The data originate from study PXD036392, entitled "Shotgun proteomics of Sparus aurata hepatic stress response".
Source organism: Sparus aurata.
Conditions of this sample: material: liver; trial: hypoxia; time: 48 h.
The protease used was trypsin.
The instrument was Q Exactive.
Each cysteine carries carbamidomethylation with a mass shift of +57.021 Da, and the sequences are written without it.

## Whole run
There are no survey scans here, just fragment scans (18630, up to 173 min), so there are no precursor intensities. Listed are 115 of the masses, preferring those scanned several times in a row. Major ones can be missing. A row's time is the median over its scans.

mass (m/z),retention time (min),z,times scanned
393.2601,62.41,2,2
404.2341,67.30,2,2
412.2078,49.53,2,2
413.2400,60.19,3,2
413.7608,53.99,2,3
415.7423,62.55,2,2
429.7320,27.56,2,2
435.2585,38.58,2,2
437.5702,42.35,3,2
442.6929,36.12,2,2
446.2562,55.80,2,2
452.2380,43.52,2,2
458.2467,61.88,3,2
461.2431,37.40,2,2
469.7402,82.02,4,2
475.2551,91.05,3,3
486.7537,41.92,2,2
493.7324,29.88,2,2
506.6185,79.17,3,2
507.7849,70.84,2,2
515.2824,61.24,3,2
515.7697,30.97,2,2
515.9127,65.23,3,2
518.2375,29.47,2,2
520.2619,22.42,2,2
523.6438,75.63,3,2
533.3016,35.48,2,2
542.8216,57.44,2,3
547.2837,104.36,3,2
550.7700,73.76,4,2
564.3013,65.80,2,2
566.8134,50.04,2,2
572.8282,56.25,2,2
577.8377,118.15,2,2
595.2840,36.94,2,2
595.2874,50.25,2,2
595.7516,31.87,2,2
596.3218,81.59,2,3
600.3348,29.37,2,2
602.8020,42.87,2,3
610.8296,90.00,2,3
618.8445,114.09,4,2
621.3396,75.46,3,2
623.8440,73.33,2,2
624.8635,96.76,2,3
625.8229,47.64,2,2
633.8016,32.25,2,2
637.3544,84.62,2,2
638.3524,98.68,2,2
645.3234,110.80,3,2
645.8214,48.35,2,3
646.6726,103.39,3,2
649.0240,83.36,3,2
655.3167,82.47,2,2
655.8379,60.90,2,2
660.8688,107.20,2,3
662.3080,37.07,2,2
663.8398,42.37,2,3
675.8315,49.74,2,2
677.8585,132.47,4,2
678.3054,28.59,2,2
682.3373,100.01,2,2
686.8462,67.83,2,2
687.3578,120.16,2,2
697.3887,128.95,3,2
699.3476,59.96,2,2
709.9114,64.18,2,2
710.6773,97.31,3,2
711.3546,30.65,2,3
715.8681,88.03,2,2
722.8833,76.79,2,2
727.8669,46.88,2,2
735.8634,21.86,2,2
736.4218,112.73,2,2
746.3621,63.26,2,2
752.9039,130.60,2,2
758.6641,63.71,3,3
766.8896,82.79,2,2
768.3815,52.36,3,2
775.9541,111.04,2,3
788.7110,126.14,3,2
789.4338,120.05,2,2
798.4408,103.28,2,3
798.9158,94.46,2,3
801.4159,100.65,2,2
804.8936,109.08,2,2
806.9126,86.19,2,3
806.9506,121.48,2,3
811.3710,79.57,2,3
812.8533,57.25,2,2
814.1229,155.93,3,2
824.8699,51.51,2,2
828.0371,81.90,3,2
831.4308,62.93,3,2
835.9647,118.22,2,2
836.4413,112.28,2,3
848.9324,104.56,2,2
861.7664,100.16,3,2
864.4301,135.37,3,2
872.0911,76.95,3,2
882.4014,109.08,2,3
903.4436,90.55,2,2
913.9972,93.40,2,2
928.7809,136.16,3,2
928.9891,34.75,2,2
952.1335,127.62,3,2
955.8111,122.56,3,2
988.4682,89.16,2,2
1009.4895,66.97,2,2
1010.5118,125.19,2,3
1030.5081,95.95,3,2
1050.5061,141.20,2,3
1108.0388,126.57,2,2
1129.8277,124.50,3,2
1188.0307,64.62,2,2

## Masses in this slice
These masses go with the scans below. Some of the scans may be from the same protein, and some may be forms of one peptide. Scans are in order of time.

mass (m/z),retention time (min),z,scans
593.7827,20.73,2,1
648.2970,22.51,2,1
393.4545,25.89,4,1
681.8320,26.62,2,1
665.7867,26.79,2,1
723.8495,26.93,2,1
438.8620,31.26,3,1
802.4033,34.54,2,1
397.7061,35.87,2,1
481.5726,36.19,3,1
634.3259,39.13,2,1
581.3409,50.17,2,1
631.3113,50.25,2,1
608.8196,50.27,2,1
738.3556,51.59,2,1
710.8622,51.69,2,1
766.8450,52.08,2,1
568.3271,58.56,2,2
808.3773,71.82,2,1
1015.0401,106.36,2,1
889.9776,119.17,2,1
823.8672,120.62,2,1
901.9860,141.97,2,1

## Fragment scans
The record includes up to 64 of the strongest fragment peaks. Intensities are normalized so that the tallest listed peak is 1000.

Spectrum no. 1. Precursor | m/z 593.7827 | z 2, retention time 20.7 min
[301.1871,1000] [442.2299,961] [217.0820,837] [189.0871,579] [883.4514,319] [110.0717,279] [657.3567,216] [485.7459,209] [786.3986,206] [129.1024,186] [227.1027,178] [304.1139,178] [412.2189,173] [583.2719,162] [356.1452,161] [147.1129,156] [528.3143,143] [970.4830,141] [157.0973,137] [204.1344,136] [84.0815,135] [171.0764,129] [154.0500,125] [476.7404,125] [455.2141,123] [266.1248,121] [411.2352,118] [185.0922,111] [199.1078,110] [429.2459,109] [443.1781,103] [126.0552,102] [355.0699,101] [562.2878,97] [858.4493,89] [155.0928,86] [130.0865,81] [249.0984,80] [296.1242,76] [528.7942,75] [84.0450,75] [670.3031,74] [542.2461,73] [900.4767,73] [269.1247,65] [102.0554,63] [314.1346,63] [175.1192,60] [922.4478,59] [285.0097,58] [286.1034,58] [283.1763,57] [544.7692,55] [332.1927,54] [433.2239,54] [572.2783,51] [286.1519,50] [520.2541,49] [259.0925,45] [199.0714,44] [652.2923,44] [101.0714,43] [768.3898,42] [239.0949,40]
Assigned peaks:
147.1129 → y1
204.1344 → y2
301.1871 → y3
429.2459 → y4
528.3143 → y5
657.3567 → y6
786.3986 → y7
883.4514 → y8
442.2299 → y8(2+)
970.4830 → y9
485.7459 → y9(2+)
217.0820 → b2
304.1139 → b3
129.1024 → y1-18
130.0865 → y1-17
283.1763 → y3-18
411.2352 → y4-18
412.2189 → y4-17
768.3898 → y7-18
433.2239 → y8-18(2+)
476.7404 → y9-18(2+)
199.0714 → b2-18
286.1034 → b3-18
189.0871 → a2
157.0973 → int. SP-28
185.0922 → int. SP
199.1078 → int. PE-28
227.1027 → int. PE
259.0925 → int. EE
296.1242 → int. ESP-18
314.1346 → int. ESP
356.1452 → int. PEE
443.1781 → int. ESPE
455.2141 → int. PEEV
583.2719 → int. PEEVQ
84.0450 → imm. E-18
84.0815 → imm. K-17
101.0714 → imm. Q
102.0554 → imm. E
Top candidate: SESPEEVQPGK
Conf.: firm, 99%
Protein: Hypoxia up-regulated protein 1 (HYOU1, A0A671VD86)

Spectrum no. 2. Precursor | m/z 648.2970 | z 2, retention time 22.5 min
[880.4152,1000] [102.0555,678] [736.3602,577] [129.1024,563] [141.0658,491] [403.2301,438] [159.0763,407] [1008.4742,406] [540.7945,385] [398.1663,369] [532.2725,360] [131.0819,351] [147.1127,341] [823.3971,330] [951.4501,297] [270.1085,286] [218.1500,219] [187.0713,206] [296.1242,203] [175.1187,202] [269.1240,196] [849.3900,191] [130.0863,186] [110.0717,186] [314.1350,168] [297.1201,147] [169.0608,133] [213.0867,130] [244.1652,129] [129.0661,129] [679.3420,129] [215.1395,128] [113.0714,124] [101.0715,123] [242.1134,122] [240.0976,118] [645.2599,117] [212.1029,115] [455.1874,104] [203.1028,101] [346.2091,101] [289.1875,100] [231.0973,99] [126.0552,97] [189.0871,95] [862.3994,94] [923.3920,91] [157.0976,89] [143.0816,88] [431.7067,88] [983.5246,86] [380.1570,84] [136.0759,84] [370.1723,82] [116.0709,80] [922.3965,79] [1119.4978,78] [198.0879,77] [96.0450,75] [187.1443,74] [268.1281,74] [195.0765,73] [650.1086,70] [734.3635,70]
Assigned peaks:
147.1127 → y1
218.1500 → y2
289.1875 → y3
346.2091 → y4
403.2301 → y5
532.2725 → y6
679.3420 → y7
736.3602 → y8
823.3971 → y9
880.4152 → y10
951.4501 → y11
1008.4742 → y12
159.0763 → b2
129.1024 → y1-18
130.0863 → y1-17
862.3994 → y10-18
431.7067 → y10-18(2+)
1119.4978 → y13-18
141.0658 → b2-18
270.1085 → b3-18
398.1663 → b5-18
455.1874 → b6-18
131.0819 → a2
101.0715 → int. GA-28
129.0661 → int. GA
143.0816 → int. AA
169.0608 → int. EG-18
187.0713 → int. EG
203.1028 → int. TE-28
213.0867 → int. TE-18
231.0973 → int. TE
102.0555 → imm. E
Top candidate: GTEGAGSGFEGGAAK
Conf.: firm, 99%
Protein: Bridge-like lipid transfer protein family member 3B (BLTP3B, A0A671VSM0)

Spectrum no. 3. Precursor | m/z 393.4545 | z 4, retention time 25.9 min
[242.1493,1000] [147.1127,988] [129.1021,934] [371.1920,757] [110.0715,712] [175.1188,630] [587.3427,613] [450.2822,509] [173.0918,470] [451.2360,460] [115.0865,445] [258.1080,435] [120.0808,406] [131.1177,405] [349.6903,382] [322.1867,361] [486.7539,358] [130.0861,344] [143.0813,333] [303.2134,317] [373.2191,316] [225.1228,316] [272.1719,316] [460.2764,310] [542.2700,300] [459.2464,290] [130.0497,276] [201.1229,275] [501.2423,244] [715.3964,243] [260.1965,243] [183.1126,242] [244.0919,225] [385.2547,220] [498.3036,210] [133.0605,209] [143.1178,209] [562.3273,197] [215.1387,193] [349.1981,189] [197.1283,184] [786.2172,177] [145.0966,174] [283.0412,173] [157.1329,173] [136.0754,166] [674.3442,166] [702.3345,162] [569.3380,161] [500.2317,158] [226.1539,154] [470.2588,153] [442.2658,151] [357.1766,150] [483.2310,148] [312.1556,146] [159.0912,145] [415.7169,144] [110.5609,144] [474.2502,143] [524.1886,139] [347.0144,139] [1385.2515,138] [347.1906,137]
Assigned peaks:
147.1127 → y1
303.2134 → y2
450.2822 → y3
587.3427 → y4
715.3964 → y5
415.7169 → y6(2+)
451.2360 → y7(2+)
486.7539 → y8(2+)
242.1493 → b2
371.1920 → b3
470.2588 → b4
129.1021 → y1-18
130.0861 → y1-17
349.6903 → y5-17(2+)
542.2700 → y9-18(2+)
225.1228 → b2-17
442.2658 → a4
115.0865 → int. AA-28
143.0813 → int. AA
244.0919 → int. DQ
258.1080 → int. QE
357.1766 → int. QEV
110.0715 → imm. H
120.0808 → imm. F
Top candidate: LQEVEAADQHFRK
Conf.: firm, 99%
Protein: Sorting nexin-1 (SNX1, A0A671VPE9)

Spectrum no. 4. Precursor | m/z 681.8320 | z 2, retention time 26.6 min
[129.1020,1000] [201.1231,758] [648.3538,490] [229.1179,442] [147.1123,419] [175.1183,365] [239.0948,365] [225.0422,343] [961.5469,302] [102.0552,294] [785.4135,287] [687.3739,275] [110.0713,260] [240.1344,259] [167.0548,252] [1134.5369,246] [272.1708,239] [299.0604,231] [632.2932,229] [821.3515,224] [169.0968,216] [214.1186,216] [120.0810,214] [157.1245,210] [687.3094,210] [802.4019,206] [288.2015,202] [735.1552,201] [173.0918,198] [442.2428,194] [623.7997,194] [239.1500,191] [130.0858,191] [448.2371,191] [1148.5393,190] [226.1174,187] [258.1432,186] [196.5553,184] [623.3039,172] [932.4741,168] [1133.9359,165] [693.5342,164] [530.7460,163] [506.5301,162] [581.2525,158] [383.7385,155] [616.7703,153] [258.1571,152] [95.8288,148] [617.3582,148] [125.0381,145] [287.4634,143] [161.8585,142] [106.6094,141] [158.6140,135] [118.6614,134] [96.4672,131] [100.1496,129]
Assigned peaks:
147.1123 → y1
448.2371 → y4
648.3538 → y6
785.4135 → y7
932.4741 → y8
1134.5369 → y10
632.2932 → y11(2+)
229.1179 → b2
129.1020 → y1-18
130.0858 → y1-17
258.1432 → y2-18
201.1231 → a2
102.0552 → imm. E
110.0713 → imm. H
120.0810 → imm. F
Top candidate: VESDFHTVTAEK
Conf.: firm, 99%
Protein: Si:dkey-12e7.4 (LOC115586022, A0A671TX44)

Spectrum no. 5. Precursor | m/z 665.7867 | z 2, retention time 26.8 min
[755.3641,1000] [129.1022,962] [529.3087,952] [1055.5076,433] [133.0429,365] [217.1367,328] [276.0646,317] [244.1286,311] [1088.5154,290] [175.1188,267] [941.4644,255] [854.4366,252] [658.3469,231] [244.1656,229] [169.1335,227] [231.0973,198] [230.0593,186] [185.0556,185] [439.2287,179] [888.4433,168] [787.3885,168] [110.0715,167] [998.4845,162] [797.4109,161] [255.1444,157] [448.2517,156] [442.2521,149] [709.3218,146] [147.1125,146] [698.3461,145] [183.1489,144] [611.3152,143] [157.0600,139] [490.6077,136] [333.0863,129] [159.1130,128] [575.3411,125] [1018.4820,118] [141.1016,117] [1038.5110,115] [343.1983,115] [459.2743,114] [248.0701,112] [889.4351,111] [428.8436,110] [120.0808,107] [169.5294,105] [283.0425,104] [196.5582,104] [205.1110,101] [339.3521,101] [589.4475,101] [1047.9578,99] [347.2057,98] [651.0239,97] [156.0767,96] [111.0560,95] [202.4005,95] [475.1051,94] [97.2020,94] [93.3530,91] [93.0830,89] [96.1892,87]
Assigned peaks:
175.1188 → y1
347.2057 → y3
448.2517 → y4
611.3152 → y5
698.3461 → y6
755.3641 → y7
854.4366 → y8
941.4644 → y9
998.4845 → y10
1055.5076 → y11
276.0646 → b2
333.0863 → b3
133.0429 → a1
248.0701 → a2
244.1286 → int. GSV
Top candidate: CDGGSVGSYTATR
Conf.: firm, 99%
Protein: alanine transaminase (LOC115572309, A0A671Y7B2)

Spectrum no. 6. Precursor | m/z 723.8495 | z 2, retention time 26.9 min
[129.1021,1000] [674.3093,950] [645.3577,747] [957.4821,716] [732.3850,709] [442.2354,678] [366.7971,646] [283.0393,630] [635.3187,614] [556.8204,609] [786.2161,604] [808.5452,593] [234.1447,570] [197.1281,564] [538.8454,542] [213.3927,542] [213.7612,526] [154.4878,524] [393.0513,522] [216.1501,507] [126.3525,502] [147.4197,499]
Assigned peaks:
234.1447 → y2
645.3577 → y6
732.3850 → y7
674.3093 → y13(2+)
197.1281 → b2
129.1021 → y1-18
Top candidate: VPSEAACSPSNISK
Conf.: good, 90%
Protein: Golgi reassembly-stacking protein 1-like (LOC115570424, A0A671XN89)

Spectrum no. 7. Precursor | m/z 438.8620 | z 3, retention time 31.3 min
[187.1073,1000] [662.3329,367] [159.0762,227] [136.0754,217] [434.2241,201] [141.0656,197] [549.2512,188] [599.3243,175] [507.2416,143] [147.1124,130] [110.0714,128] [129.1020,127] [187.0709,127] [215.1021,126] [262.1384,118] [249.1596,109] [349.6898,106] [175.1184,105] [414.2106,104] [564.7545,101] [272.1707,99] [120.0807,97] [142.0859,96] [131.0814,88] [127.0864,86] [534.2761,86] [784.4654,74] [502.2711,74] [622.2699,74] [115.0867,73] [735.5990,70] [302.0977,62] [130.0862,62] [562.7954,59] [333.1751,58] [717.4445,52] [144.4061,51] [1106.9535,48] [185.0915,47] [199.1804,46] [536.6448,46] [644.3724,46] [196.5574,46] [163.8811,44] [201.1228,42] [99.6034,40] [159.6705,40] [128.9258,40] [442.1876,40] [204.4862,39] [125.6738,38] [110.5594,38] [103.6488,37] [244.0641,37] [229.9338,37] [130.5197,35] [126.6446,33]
Assigned peaks:
175.1184 → y1
349.6898 → y5(2+)
414.2106 → y6(2+)
507.2416 → y8(2+)
564.7545 → y9(2+)
622.2699 → y10(2+)
187.0709 → b2
302.0977 → b3
534.2761 → y4-17
159.0762 → a2
120.0807 → imm. F
136.0754 → imm. Y
Top candidate: ADDADEFGYRR
Conf.: firm, 99%
Protein: Staphylococcal nuclease domain-containing protein (SND1, A0A671Z3A8)

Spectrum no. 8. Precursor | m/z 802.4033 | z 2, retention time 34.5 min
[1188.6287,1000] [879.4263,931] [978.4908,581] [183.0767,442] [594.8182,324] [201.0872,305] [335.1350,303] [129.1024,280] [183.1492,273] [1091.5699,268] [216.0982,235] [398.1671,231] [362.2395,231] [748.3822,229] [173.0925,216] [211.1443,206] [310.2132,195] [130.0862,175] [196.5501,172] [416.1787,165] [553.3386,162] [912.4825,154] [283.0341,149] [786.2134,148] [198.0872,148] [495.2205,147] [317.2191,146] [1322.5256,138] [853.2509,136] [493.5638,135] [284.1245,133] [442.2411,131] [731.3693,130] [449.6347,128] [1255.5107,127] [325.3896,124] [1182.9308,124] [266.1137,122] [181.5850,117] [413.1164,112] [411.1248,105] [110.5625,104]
Assigned peaks:
362.2395 → y3
748.3822 → y6
879.4263 → y7
978.4908 → y8
1091.5699 → y9
1188.6287 → y10
594.8182 → y10(2+)
201.0872 → b2
416.1787 → b4
129.1024 → y1-18
130.0862 → y1-17
183.0767 → b2-18
284.1245 → b3-18
398.1671 → b4-18
495.2205 → b5-18
173.0925 → a2
183.1492 → int. PL-28
198.0872 → int. TN-18
211.1443 → int. PL
216.0982 → int. TN
310.2132 → int. PLV
Top candidate: EATNPLVMQEESKK
Conf.: firm, 99%
Protein: Protein disulfide-isomerase (PDIA3, A0A671XUZ4)

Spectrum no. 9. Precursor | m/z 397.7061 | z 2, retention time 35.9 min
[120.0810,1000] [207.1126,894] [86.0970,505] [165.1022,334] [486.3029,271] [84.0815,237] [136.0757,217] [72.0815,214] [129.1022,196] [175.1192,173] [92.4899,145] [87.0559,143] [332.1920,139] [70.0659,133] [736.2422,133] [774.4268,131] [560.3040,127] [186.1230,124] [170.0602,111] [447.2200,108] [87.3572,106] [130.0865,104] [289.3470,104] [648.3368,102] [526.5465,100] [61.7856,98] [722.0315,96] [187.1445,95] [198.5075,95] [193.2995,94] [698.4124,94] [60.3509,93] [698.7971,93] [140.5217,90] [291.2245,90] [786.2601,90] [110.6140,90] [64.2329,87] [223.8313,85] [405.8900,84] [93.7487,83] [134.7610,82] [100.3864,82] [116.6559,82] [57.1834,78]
Assigned peaks:
332.1920 → y3
447.2200 → y4
560.3040 → y5
129.1022 → y1-18
130.0865 → y1-17
186.1230 → y2-18
207.1126 → a2
84.0815 → imm. K-17
86.0970 → imm. L/I
120.0810 → imm. F
Top candidate: SFLDQGK
Conf.: good, 95%
Protein: Protein disulfide-isomerase (PDIA3, A0A671XUZ4)

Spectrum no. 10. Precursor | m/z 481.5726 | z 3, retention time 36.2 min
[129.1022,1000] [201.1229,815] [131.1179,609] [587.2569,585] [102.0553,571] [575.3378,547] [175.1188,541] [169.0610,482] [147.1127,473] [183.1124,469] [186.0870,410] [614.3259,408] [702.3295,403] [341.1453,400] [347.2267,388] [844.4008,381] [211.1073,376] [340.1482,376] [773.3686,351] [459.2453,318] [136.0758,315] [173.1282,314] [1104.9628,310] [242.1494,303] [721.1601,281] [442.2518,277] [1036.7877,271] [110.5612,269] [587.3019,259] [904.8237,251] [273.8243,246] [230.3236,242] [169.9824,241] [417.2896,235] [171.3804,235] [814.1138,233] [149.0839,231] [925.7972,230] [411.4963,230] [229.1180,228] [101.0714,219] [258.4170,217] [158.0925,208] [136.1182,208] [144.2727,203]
Against scan 3, this peptide measures about 128.09 Da lighter. The peaks in common include that scan's b2. Moved by the same mass: that scan's y2 to 175.1188 (y1 here), y4 to 459.2453 (y3 here), y5 to 587.3019 (y4 here).
Assigned peaks:
175.1188 → y1
459.2453 → y3
587.3019 → y4
702.3295 → y5
773.3686 → y6
844.4008 → y7
242.1494 → b2
158.0925 → y1-17
101.0714 → imm. Q
102.0553 → imm. E
Top candidate: LQEVEAADQHFR
Conf.: firm, 99%
Protein: Sorting nexin-1 (SNX1, A0A671VPE9)

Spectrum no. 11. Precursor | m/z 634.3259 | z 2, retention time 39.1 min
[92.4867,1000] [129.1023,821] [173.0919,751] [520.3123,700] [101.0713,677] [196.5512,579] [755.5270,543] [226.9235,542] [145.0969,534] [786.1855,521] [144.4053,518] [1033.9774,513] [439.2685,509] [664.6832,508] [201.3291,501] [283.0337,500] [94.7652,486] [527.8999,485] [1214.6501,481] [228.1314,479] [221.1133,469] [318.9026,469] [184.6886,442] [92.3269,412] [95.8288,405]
Assigned peaks:
173.0919 → y2
101.0713 → imm. Q
Top candidate: KTHIQVLDCGP
Conf.: tentative, 60%
Protein: Cystatin domain-containing protein (cst7, A0A671Y4P9), if the peptide is right

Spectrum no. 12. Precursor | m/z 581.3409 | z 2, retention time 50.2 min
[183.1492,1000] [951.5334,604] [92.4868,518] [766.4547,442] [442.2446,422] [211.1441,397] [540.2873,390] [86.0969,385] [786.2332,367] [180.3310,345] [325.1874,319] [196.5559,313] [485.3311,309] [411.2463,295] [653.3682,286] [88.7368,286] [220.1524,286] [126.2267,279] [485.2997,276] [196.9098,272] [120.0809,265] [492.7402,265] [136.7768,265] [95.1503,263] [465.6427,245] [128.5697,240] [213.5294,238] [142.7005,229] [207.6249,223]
Assigned peaks:
411.2463 → y3
540.2873 → y4
653.3682 → y5
766.4547 → y6
951.5334 → y8
211.1441 → b2
325.1874 → b3
183.1492 → a2
86.0969 → imm. L/I
Top candidate: PINAIIEHVR
Conf.: firm, 99%
Protein: Staphylococcal nuclease domain-containing protein (SND1, A0A671Z3A8)

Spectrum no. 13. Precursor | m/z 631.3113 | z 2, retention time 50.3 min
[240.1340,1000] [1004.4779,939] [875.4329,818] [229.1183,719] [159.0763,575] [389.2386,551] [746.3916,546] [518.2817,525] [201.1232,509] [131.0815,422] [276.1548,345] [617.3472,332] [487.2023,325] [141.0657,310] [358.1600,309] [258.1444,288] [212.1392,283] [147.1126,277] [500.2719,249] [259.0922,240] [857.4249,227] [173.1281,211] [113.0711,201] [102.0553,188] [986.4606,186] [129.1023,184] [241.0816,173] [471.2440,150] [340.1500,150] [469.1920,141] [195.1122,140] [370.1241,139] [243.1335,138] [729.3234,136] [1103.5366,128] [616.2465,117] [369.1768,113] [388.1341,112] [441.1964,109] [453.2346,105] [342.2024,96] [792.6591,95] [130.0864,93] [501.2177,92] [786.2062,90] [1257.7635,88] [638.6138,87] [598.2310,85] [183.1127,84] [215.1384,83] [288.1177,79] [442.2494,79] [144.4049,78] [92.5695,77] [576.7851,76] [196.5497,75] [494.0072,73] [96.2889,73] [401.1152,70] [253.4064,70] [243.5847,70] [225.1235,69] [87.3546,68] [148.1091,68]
Assigned peaks:
147.1126 → y1
276.1548 → y2
389.2386 → y3
518.2817 → y4
617.3472 → y5
746.3916 → y6
875.4329 → y7
1004.4779 → y8
1103.5366 → y9
159.0763 → b2
258.1444 → b3
986.4606 → b9
129.1023 → y1-18
130.0864 → y1-17
500.2719 → y4-18
857.4249 → y7-18
141.0657 → b2-18
240.1340 → b3-18
369.1768 → b4-18
131.0815 → a2
173.1281 → int. TV-28
183.1127 → int. TV-18
201.1232 → int. TV
215.1384 → int. EL-28
225.1235 → int. EL-18
229.1183 → int. VE
241.0816 → int. EE-18
243.1335 → int. EL
259.0922 → int. EE
340.1500 → int. VEE-18
342.2024 → int. VEL
358.1600 → int. VEE
370.1241 → int. EEE-18
388.1341 → int. EEE
471.2440 → int. EVEL
487.2023 → int. VEEE
102.0553 → imm. E
Top candidate: GTVEEEVELEK
Conf.: firm, 99%
Protein: Pyruvate kinase (PKLR, A0A671X2A5)

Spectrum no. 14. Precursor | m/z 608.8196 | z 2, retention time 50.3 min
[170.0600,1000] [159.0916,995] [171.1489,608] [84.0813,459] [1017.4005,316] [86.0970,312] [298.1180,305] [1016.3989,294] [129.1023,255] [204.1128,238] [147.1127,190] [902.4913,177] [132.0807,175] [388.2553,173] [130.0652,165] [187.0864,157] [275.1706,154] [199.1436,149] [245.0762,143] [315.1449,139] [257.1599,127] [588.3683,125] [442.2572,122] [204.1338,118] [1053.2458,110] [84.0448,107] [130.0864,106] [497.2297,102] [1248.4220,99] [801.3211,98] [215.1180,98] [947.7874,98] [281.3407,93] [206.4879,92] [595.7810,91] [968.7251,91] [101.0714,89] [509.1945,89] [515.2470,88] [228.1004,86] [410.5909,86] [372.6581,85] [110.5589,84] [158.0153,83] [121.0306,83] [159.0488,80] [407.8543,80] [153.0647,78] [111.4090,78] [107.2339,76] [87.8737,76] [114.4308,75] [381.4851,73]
Assigned peaks:
147.1127 → y1
275.1706 → y2
388.2553 → y3
588.3683 → y5
902.4913 → y8
315.1449 → b2
129.1023 → y1-18
130.0864 → y1-17
257.1599 → y2-18
298.1180 → b2-17
84.0448 → imm. Q-17
84.0813 → imm. K-17
86.0970 → imm. L/I
101.0714 → imm. Q
159.0916 → imm. W
Top candidate: WQDAQTVLQK
Conf.: firm, 99%
Protein: Sorting nexin-1 (SNX1, A0A671VPE9)

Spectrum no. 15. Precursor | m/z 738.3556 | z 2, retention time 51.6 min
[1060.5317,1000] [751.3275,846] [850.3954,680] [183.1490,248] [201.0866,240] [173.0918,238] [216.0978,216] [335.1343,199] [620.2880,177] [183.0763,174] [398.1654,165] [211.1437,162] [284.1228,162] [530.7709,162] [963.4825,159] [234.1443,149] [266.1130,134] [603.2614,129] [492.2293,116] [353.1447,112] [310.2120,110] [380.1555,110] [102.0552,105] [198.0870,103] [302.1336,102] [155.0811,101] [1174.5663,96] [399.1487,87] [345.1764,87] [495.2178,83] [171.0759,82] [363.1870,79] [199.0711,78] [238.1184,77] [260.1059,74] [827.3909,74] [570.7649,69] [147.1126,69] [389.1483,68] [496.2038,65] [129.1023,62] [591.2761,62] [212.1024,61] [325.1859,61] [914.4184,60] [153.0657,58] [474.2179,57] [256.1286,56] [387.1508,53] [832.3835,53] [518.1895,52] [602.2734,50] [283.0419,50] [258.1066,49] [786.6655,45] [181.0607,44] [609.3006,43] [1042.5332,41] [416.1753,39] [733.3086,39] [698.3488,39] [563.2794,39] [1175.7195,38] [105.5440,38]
Relative to scan 8, the neutral mass is about 128.10 Da lighter. The peaks in common include scan 8's b2 and b4. Moved by the same mass: that scan's y3 to 234.1443 (y2 here), y6 to 620.2880 (y5 here), y7 to 751.3275 (y6 here), y8 to 850.3954 (y7 here), y9 to 963.4825 (y8 here).
Assigned peaks:
147.1126 → y1
234.1443 → y2
363.1870 → y3
492.2293 → y4
620.2880 → y5
751.3275 → y6
850.3954 → y7
963.4825 → y8
1060.5317 → y9
530.7709 → y9(2+)
1174.5663 → y10
201.0866 → b2
302.1336 → b3
416.1753 → b4
129.1023 → y1-18
345.1764 → y3-18
474.2179 → y4-18
602.2734 → y5-18
603.2614 → y5-17
832.3835 → y7-18
183.0763 → b2-18
284.1228 → b3-18
398.1654 → b4-18
399.1487 → b4-17
495.2178 → b5-18
496.2038 → b5-17
102.0552 → a1
173.0918 → a2
183.1490 → int. PL-28
198.0870 → int. TN-18
211.1437 → int. PL
212.1024 → int. NP
216.0978 → int. TN
258.1066 → int. QE
260.1059 → int. MQ
310.2120 → int. PLV
325.1859 → int. NPL
387.1508 → int. QEE
389.1483 → int. MQE
518.1895 → int. MQEE
698.3488 → int. PLVMQE
Top candidate: EATNPLVMQEESK
Conf.: firm, 99%
Protein: Protein disulfide-isomerase (PDIA3, A0A671XUZ4)

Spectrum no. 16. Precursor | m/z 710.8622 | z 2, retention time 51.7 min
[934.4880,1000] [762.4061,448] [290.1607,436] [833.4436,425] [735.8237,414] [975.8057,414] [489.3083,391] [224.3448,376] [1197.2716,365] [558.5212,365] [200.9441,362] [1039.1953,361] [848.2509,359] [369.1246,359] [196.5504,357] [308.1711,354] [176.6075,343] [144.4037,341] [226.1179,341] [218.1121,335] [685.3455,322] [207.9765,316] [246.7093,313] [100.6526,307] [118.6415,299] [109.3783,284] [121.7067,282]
Assigned peaks:
762.4061 → y7
833.4436 → y8
934.4880 → y9
Top candidate: NPQFTATITSNAR
Conf.: good, 90%
Protein: Apolipoprotein B (APOB, A0A671VIR8)

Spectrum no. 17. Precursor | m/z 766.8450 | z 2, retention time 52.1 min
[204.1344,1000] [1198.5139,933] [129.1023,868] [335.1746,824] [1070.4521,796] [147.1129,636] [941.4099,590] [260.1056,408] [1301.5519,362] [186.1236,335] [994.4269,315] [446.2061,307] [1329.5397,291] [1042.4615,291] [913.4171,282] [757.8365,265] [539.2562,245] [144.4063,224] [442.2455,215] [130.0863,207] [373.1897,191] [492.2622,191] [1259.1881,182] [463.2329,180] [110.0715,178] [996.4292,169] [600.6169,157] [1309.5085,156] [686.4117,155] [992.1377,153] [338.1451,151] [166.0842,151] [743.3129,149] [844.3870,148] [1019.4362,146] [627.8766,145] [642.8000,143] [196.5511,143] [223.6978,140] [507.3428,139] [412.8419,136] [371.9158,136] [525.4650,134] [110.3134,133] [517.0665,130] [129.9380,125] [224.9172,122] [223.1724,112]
Assigned peaks:
147.1129 → y1
204.1344 → y2
335.1746 → y3
463.2329 → y4
994.4269 → y9
539.2562 → b5
941.4099 → b9
1070.4521 → b10
1198.5139 → b11
1329.5397 → b12
129.1023 → y1-18
130.0863 → y1-17
186.1236 → y2-18
446.2061 → y4-17
913.4171 → a9
1042.4615 → a10
1301.5519 → a12
757.8365 → precursor-18(2+)
260.1056 → int. QM
Top candidate: DN[Ammonia-loss]GIRPSSMEQMGK
Conf.: speculative, 35%
Protein: Trifunctional enzyme subunit beta, mitochondrial (HADHB, A0A671VLM2), if the peptide is right

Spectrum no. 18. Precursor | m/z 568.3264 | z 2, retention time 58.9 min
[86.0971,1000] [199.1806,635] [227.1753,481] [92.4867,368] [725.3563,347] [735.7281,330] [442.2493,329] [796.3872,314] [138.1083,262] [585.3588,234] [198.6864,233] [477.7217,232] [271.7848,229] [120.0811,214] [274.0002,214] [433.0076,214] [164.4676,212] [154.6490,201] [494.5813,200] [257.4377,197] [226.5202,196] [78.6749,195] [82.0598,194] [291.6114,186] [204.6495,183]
Assigned peaks:
725.3563 → y7
796.3872 → y8
227.1753 → b2
199.1806 → a2
86.0971 → imm. L/I
Top candidate: LIIAGTSAYAR
Conf.: good, 90%
Protein: Serine hydroxymethyltransferase (SHMT2, A0A671VP96)

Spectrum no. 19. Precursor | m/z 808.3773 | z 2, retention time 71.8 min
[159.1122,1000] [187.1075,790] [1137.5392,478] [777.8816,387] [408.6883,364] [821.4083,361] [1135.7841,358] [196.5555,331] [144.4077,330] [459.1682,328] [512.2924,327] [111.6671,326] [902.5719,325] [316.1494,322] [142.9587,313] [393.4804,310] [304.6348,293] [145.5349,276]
Assigned peaks:
821.4083 → y7
1137.5392 → y10
187.1075 → b2
316.1494 → b3
159.1122 → a2
Top candidate: SVEYSQTTMEEALK
Conf.: good, 85%
Protein: VIT domain-containing protein (LOC115566878, A0A671W195)

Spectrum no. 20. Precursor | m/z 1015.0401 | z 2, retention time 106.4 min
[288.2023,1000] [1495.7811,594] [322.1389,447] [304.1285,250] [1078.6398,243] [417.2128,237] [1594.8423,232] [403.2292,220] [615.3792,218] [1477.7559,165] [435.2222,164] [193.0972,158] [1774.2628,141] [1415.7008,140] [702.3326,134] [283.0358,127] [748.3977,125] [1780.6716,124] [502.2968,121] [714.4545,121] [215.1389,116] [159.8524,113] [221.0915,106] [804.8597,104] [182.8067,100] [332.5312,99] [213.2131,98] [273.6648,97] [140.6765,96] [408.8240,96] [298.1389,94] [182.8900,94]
Assigned peaks:
288.2023 → y2
403.2292 → y3
502.2968 → y4
615.3792 → y5
714.4545 → y6
1078.6398 → y9
1495.7811 → y14
748.3977 → y14(2+)
1594.8423 → y15
221.0915 → b2
322.1389 → b3
435.2222 → b4
304.1285 → b3-18
417.2128 → b4-18
193.0972 → a2
215.1389 → int. TL
Top candidate: GYTLVSGGTDNHLVLVDLR
Conf.: firm, 99%
Protein: Serine hydroxymethyltransferase (SHMT2, A0A671VP96)

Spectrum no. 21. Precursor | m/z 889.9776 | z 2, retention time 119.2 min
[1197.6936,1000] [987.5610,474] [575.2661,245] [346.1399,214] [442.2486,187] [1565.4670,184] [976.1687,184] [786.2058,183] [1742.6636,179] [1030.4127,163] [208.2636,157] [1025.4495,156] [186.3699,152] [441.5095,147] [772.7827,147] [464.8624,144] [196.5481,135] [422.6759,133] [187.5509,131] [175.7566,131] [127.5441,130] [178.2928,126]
Assigned peaks:
987.5610 → y8
1197.6936 → y10
346.1399 → b3-18
Top candidate: EYAAFPLPFIRPETK
Conf.: tentative, 60%
Protein: Glycine cleavage system P protein (GLDC, A0A671UM37), if the peptide is right

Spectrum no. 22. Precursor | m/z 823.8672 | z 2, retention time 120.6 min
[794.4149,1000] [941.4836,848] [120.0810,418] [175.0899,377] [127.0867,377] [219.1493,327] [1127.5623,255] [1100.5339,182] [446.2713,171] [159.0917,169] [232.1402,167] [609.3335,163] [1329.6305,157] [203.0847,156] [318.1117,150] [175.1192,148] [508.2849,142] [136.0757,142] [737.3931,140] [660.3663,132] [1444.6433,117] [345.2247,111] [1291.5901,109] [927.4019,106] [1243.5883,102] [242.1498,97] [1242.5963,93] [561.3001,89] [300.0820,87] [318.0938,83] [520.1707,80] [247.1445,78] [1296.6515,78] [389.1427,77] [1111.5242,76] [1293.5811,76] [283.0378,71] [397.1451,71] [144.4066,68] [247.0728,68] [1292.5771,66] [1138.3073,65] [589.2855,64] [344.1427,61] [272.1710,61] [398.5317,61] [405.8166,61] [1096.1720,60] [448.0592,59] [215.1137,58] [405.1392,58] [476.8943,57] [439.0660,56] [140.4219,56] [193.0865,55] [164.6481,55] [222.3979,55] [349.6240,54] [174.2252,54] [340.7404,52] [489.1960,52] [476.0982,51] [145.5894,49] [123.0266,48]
Assigned peaks:
175.1192 → y1
232.1402 → y2
345.2247 → y3
508.2849 → y4
609.3335 → y5
737.3931 → y6
794.4149 → y7
941.4836 → y8
1127.5623 → y9
1242.5963 → y10
1329.6305 → y11
1444.6433 → y12
203.0847 → b2
318.1117 → b3
405.1392 → b4
520.1707 → b5
215.1137 → y2-17
175.0899 → a2
247.0728 → int. MD
300.0820 → int. DSD-18
318.0938 → int. DSD
389.1427 → int. SDW
120.0810 → imm. F
136.0757 → imm. Y
159.0917 → imm. W
Top candidate: AMDSDWFGQTYLGR
Conf.: firm, 99%
Protein: Trifunctional enzyme subunit beta, mitochondrial (HADHB, A0A671VLM2)

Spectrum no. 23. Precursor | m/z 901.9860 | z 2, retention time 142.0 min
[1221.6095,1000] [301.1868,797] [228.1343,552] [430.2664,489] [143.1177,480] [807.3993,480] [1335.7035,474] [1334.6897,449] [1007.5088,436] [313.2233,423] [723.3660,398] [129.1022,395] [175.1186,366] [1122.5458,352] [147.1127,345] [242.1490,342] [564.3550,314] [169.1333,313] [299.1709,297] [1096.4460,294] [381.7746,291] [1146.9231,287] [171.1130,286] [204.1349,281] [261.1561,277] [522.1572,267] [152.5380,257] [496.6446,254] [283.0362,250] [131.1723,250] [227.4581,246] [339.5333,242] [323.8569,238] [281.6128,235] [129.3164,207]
Assigned peaks:
147.1127 → y1
204.1349 → y2
301.1868 → y3
807.3993 → y9
1007.5088 → y11
1122.5458 → y12
1221.6095 → y13
1334.6897 → y14
171.1130 → b2
228.1343 → b3
129.1022 → y1-18
723.3660 → y15-17(2+)
564.3550 → b6-18
143.1177 → a2
242.1490 → int. LQ
299.1709 → int. GLQ
1335.7035 → y14 iso1
Top candidate: GLGLQIVDSLASGGFSPGK
Conf.: firm, 99%
Protein: Si:dkey-12e7.4 (LOC115586022, A0A671TX44)

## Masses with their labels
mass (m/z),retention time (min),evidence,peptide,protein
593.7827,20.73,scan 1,SESPEEVQPGK,HYOU1
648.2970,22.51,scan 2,GTEGAGSGFEGGAAK,BLTP3B
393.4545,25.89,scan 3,LQEVEAADQHFRK,SNX1
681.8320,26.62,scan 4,VESDFHTVTAEK,Si:dkey-12e7.4 (A0A671TX44)
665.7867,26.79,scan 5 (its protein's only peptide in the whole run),CDGGSVGSYTATR,alanine transaminase (A0A671Y7B2) (rests on one peptide)
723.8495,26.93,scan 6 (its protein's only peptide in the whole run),VPSEAACSPSNISK,Golgi reassembly-stacking protein 1-like (A0A671XN89) (rests on one peptide)
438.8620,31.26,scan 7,ADDADEFGYRR,SND1
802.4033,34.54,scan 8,EATNPLVMQEESKK,PDIA3
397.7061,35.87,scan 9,SFLDQGK,PDIA3
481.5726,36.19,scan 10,LQEVEAADQHFR,SNX1
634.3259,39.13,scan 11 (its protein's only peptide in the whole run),KTHIQVLDCGP (uncertain),"cst7, if the peptide is right (rests on one peptide)"
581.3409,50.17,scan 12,PINAIIEHVR,SND1
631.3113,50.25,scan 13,GTVEEEVELEK,PKLR
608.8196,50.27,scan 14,WQDAQTVLQK,SNX1
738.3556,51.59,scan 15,EATNPLVMQEESK,PDIA3
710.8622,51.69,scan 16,NPQFTATITSNAR,APOB
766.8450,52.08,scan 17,DN[Ammonia-loss]GIRPSSMEQMGK (only a guess),"HADHB, if the peptide is right"
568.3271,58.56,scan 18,LIIAGTSAYAR,SHMT2
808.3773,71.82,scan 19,SVEYSQTTMEEALK,VIT domain-containing protein (A0A671W195)
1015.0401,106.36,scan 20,GYTLVSGGTDNHLVLVDLR,SHMT2
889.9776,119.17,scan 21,EYAAFPLPFIRPETK (uncertain),"GLDC, if the peptide is right"
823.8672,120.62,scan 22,AMDSDWFGQTYLGR,HADHB
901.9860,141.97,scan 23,GLGLQIVDSLASGGFSPGK,Si:dkey-12e7.4 (A0A671TX44)

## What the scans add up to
- Scans 3, 10 and 14: 3 peptides of Sorting nexin-1 (SNX1, A0A671VPE9). These scans cover residues 602-614 and 709-718 of its 811 residues.
- Scans 4 and 23: 2 peptides of Si:dkey-12e7.4 (LOC115586022, A0A671TX44). These scans cover residues 21-39 and 103-114 of its 263 residues.
- Scans 7 and 12: 2 peptides of Staphylococcal nuclease domain-containing protein (SND1, A0A671Z3A8). These scans cover residues 194-203 and 901-911 of its 911 residues.
- Scans 8, 9 and 15: 3 peptides of Protein disulfide-isomerase (PDIA3, A0A671XUZ4). These scans cover residues 282-288 and 476-489 of its 504 residues.
- Scans 18 and 20: 2 peptides of Serine hydroxymethyltransferase (SHMT2, A0A671VP96). These scans cover residues 267-277 and 415-433 of its 550 residues.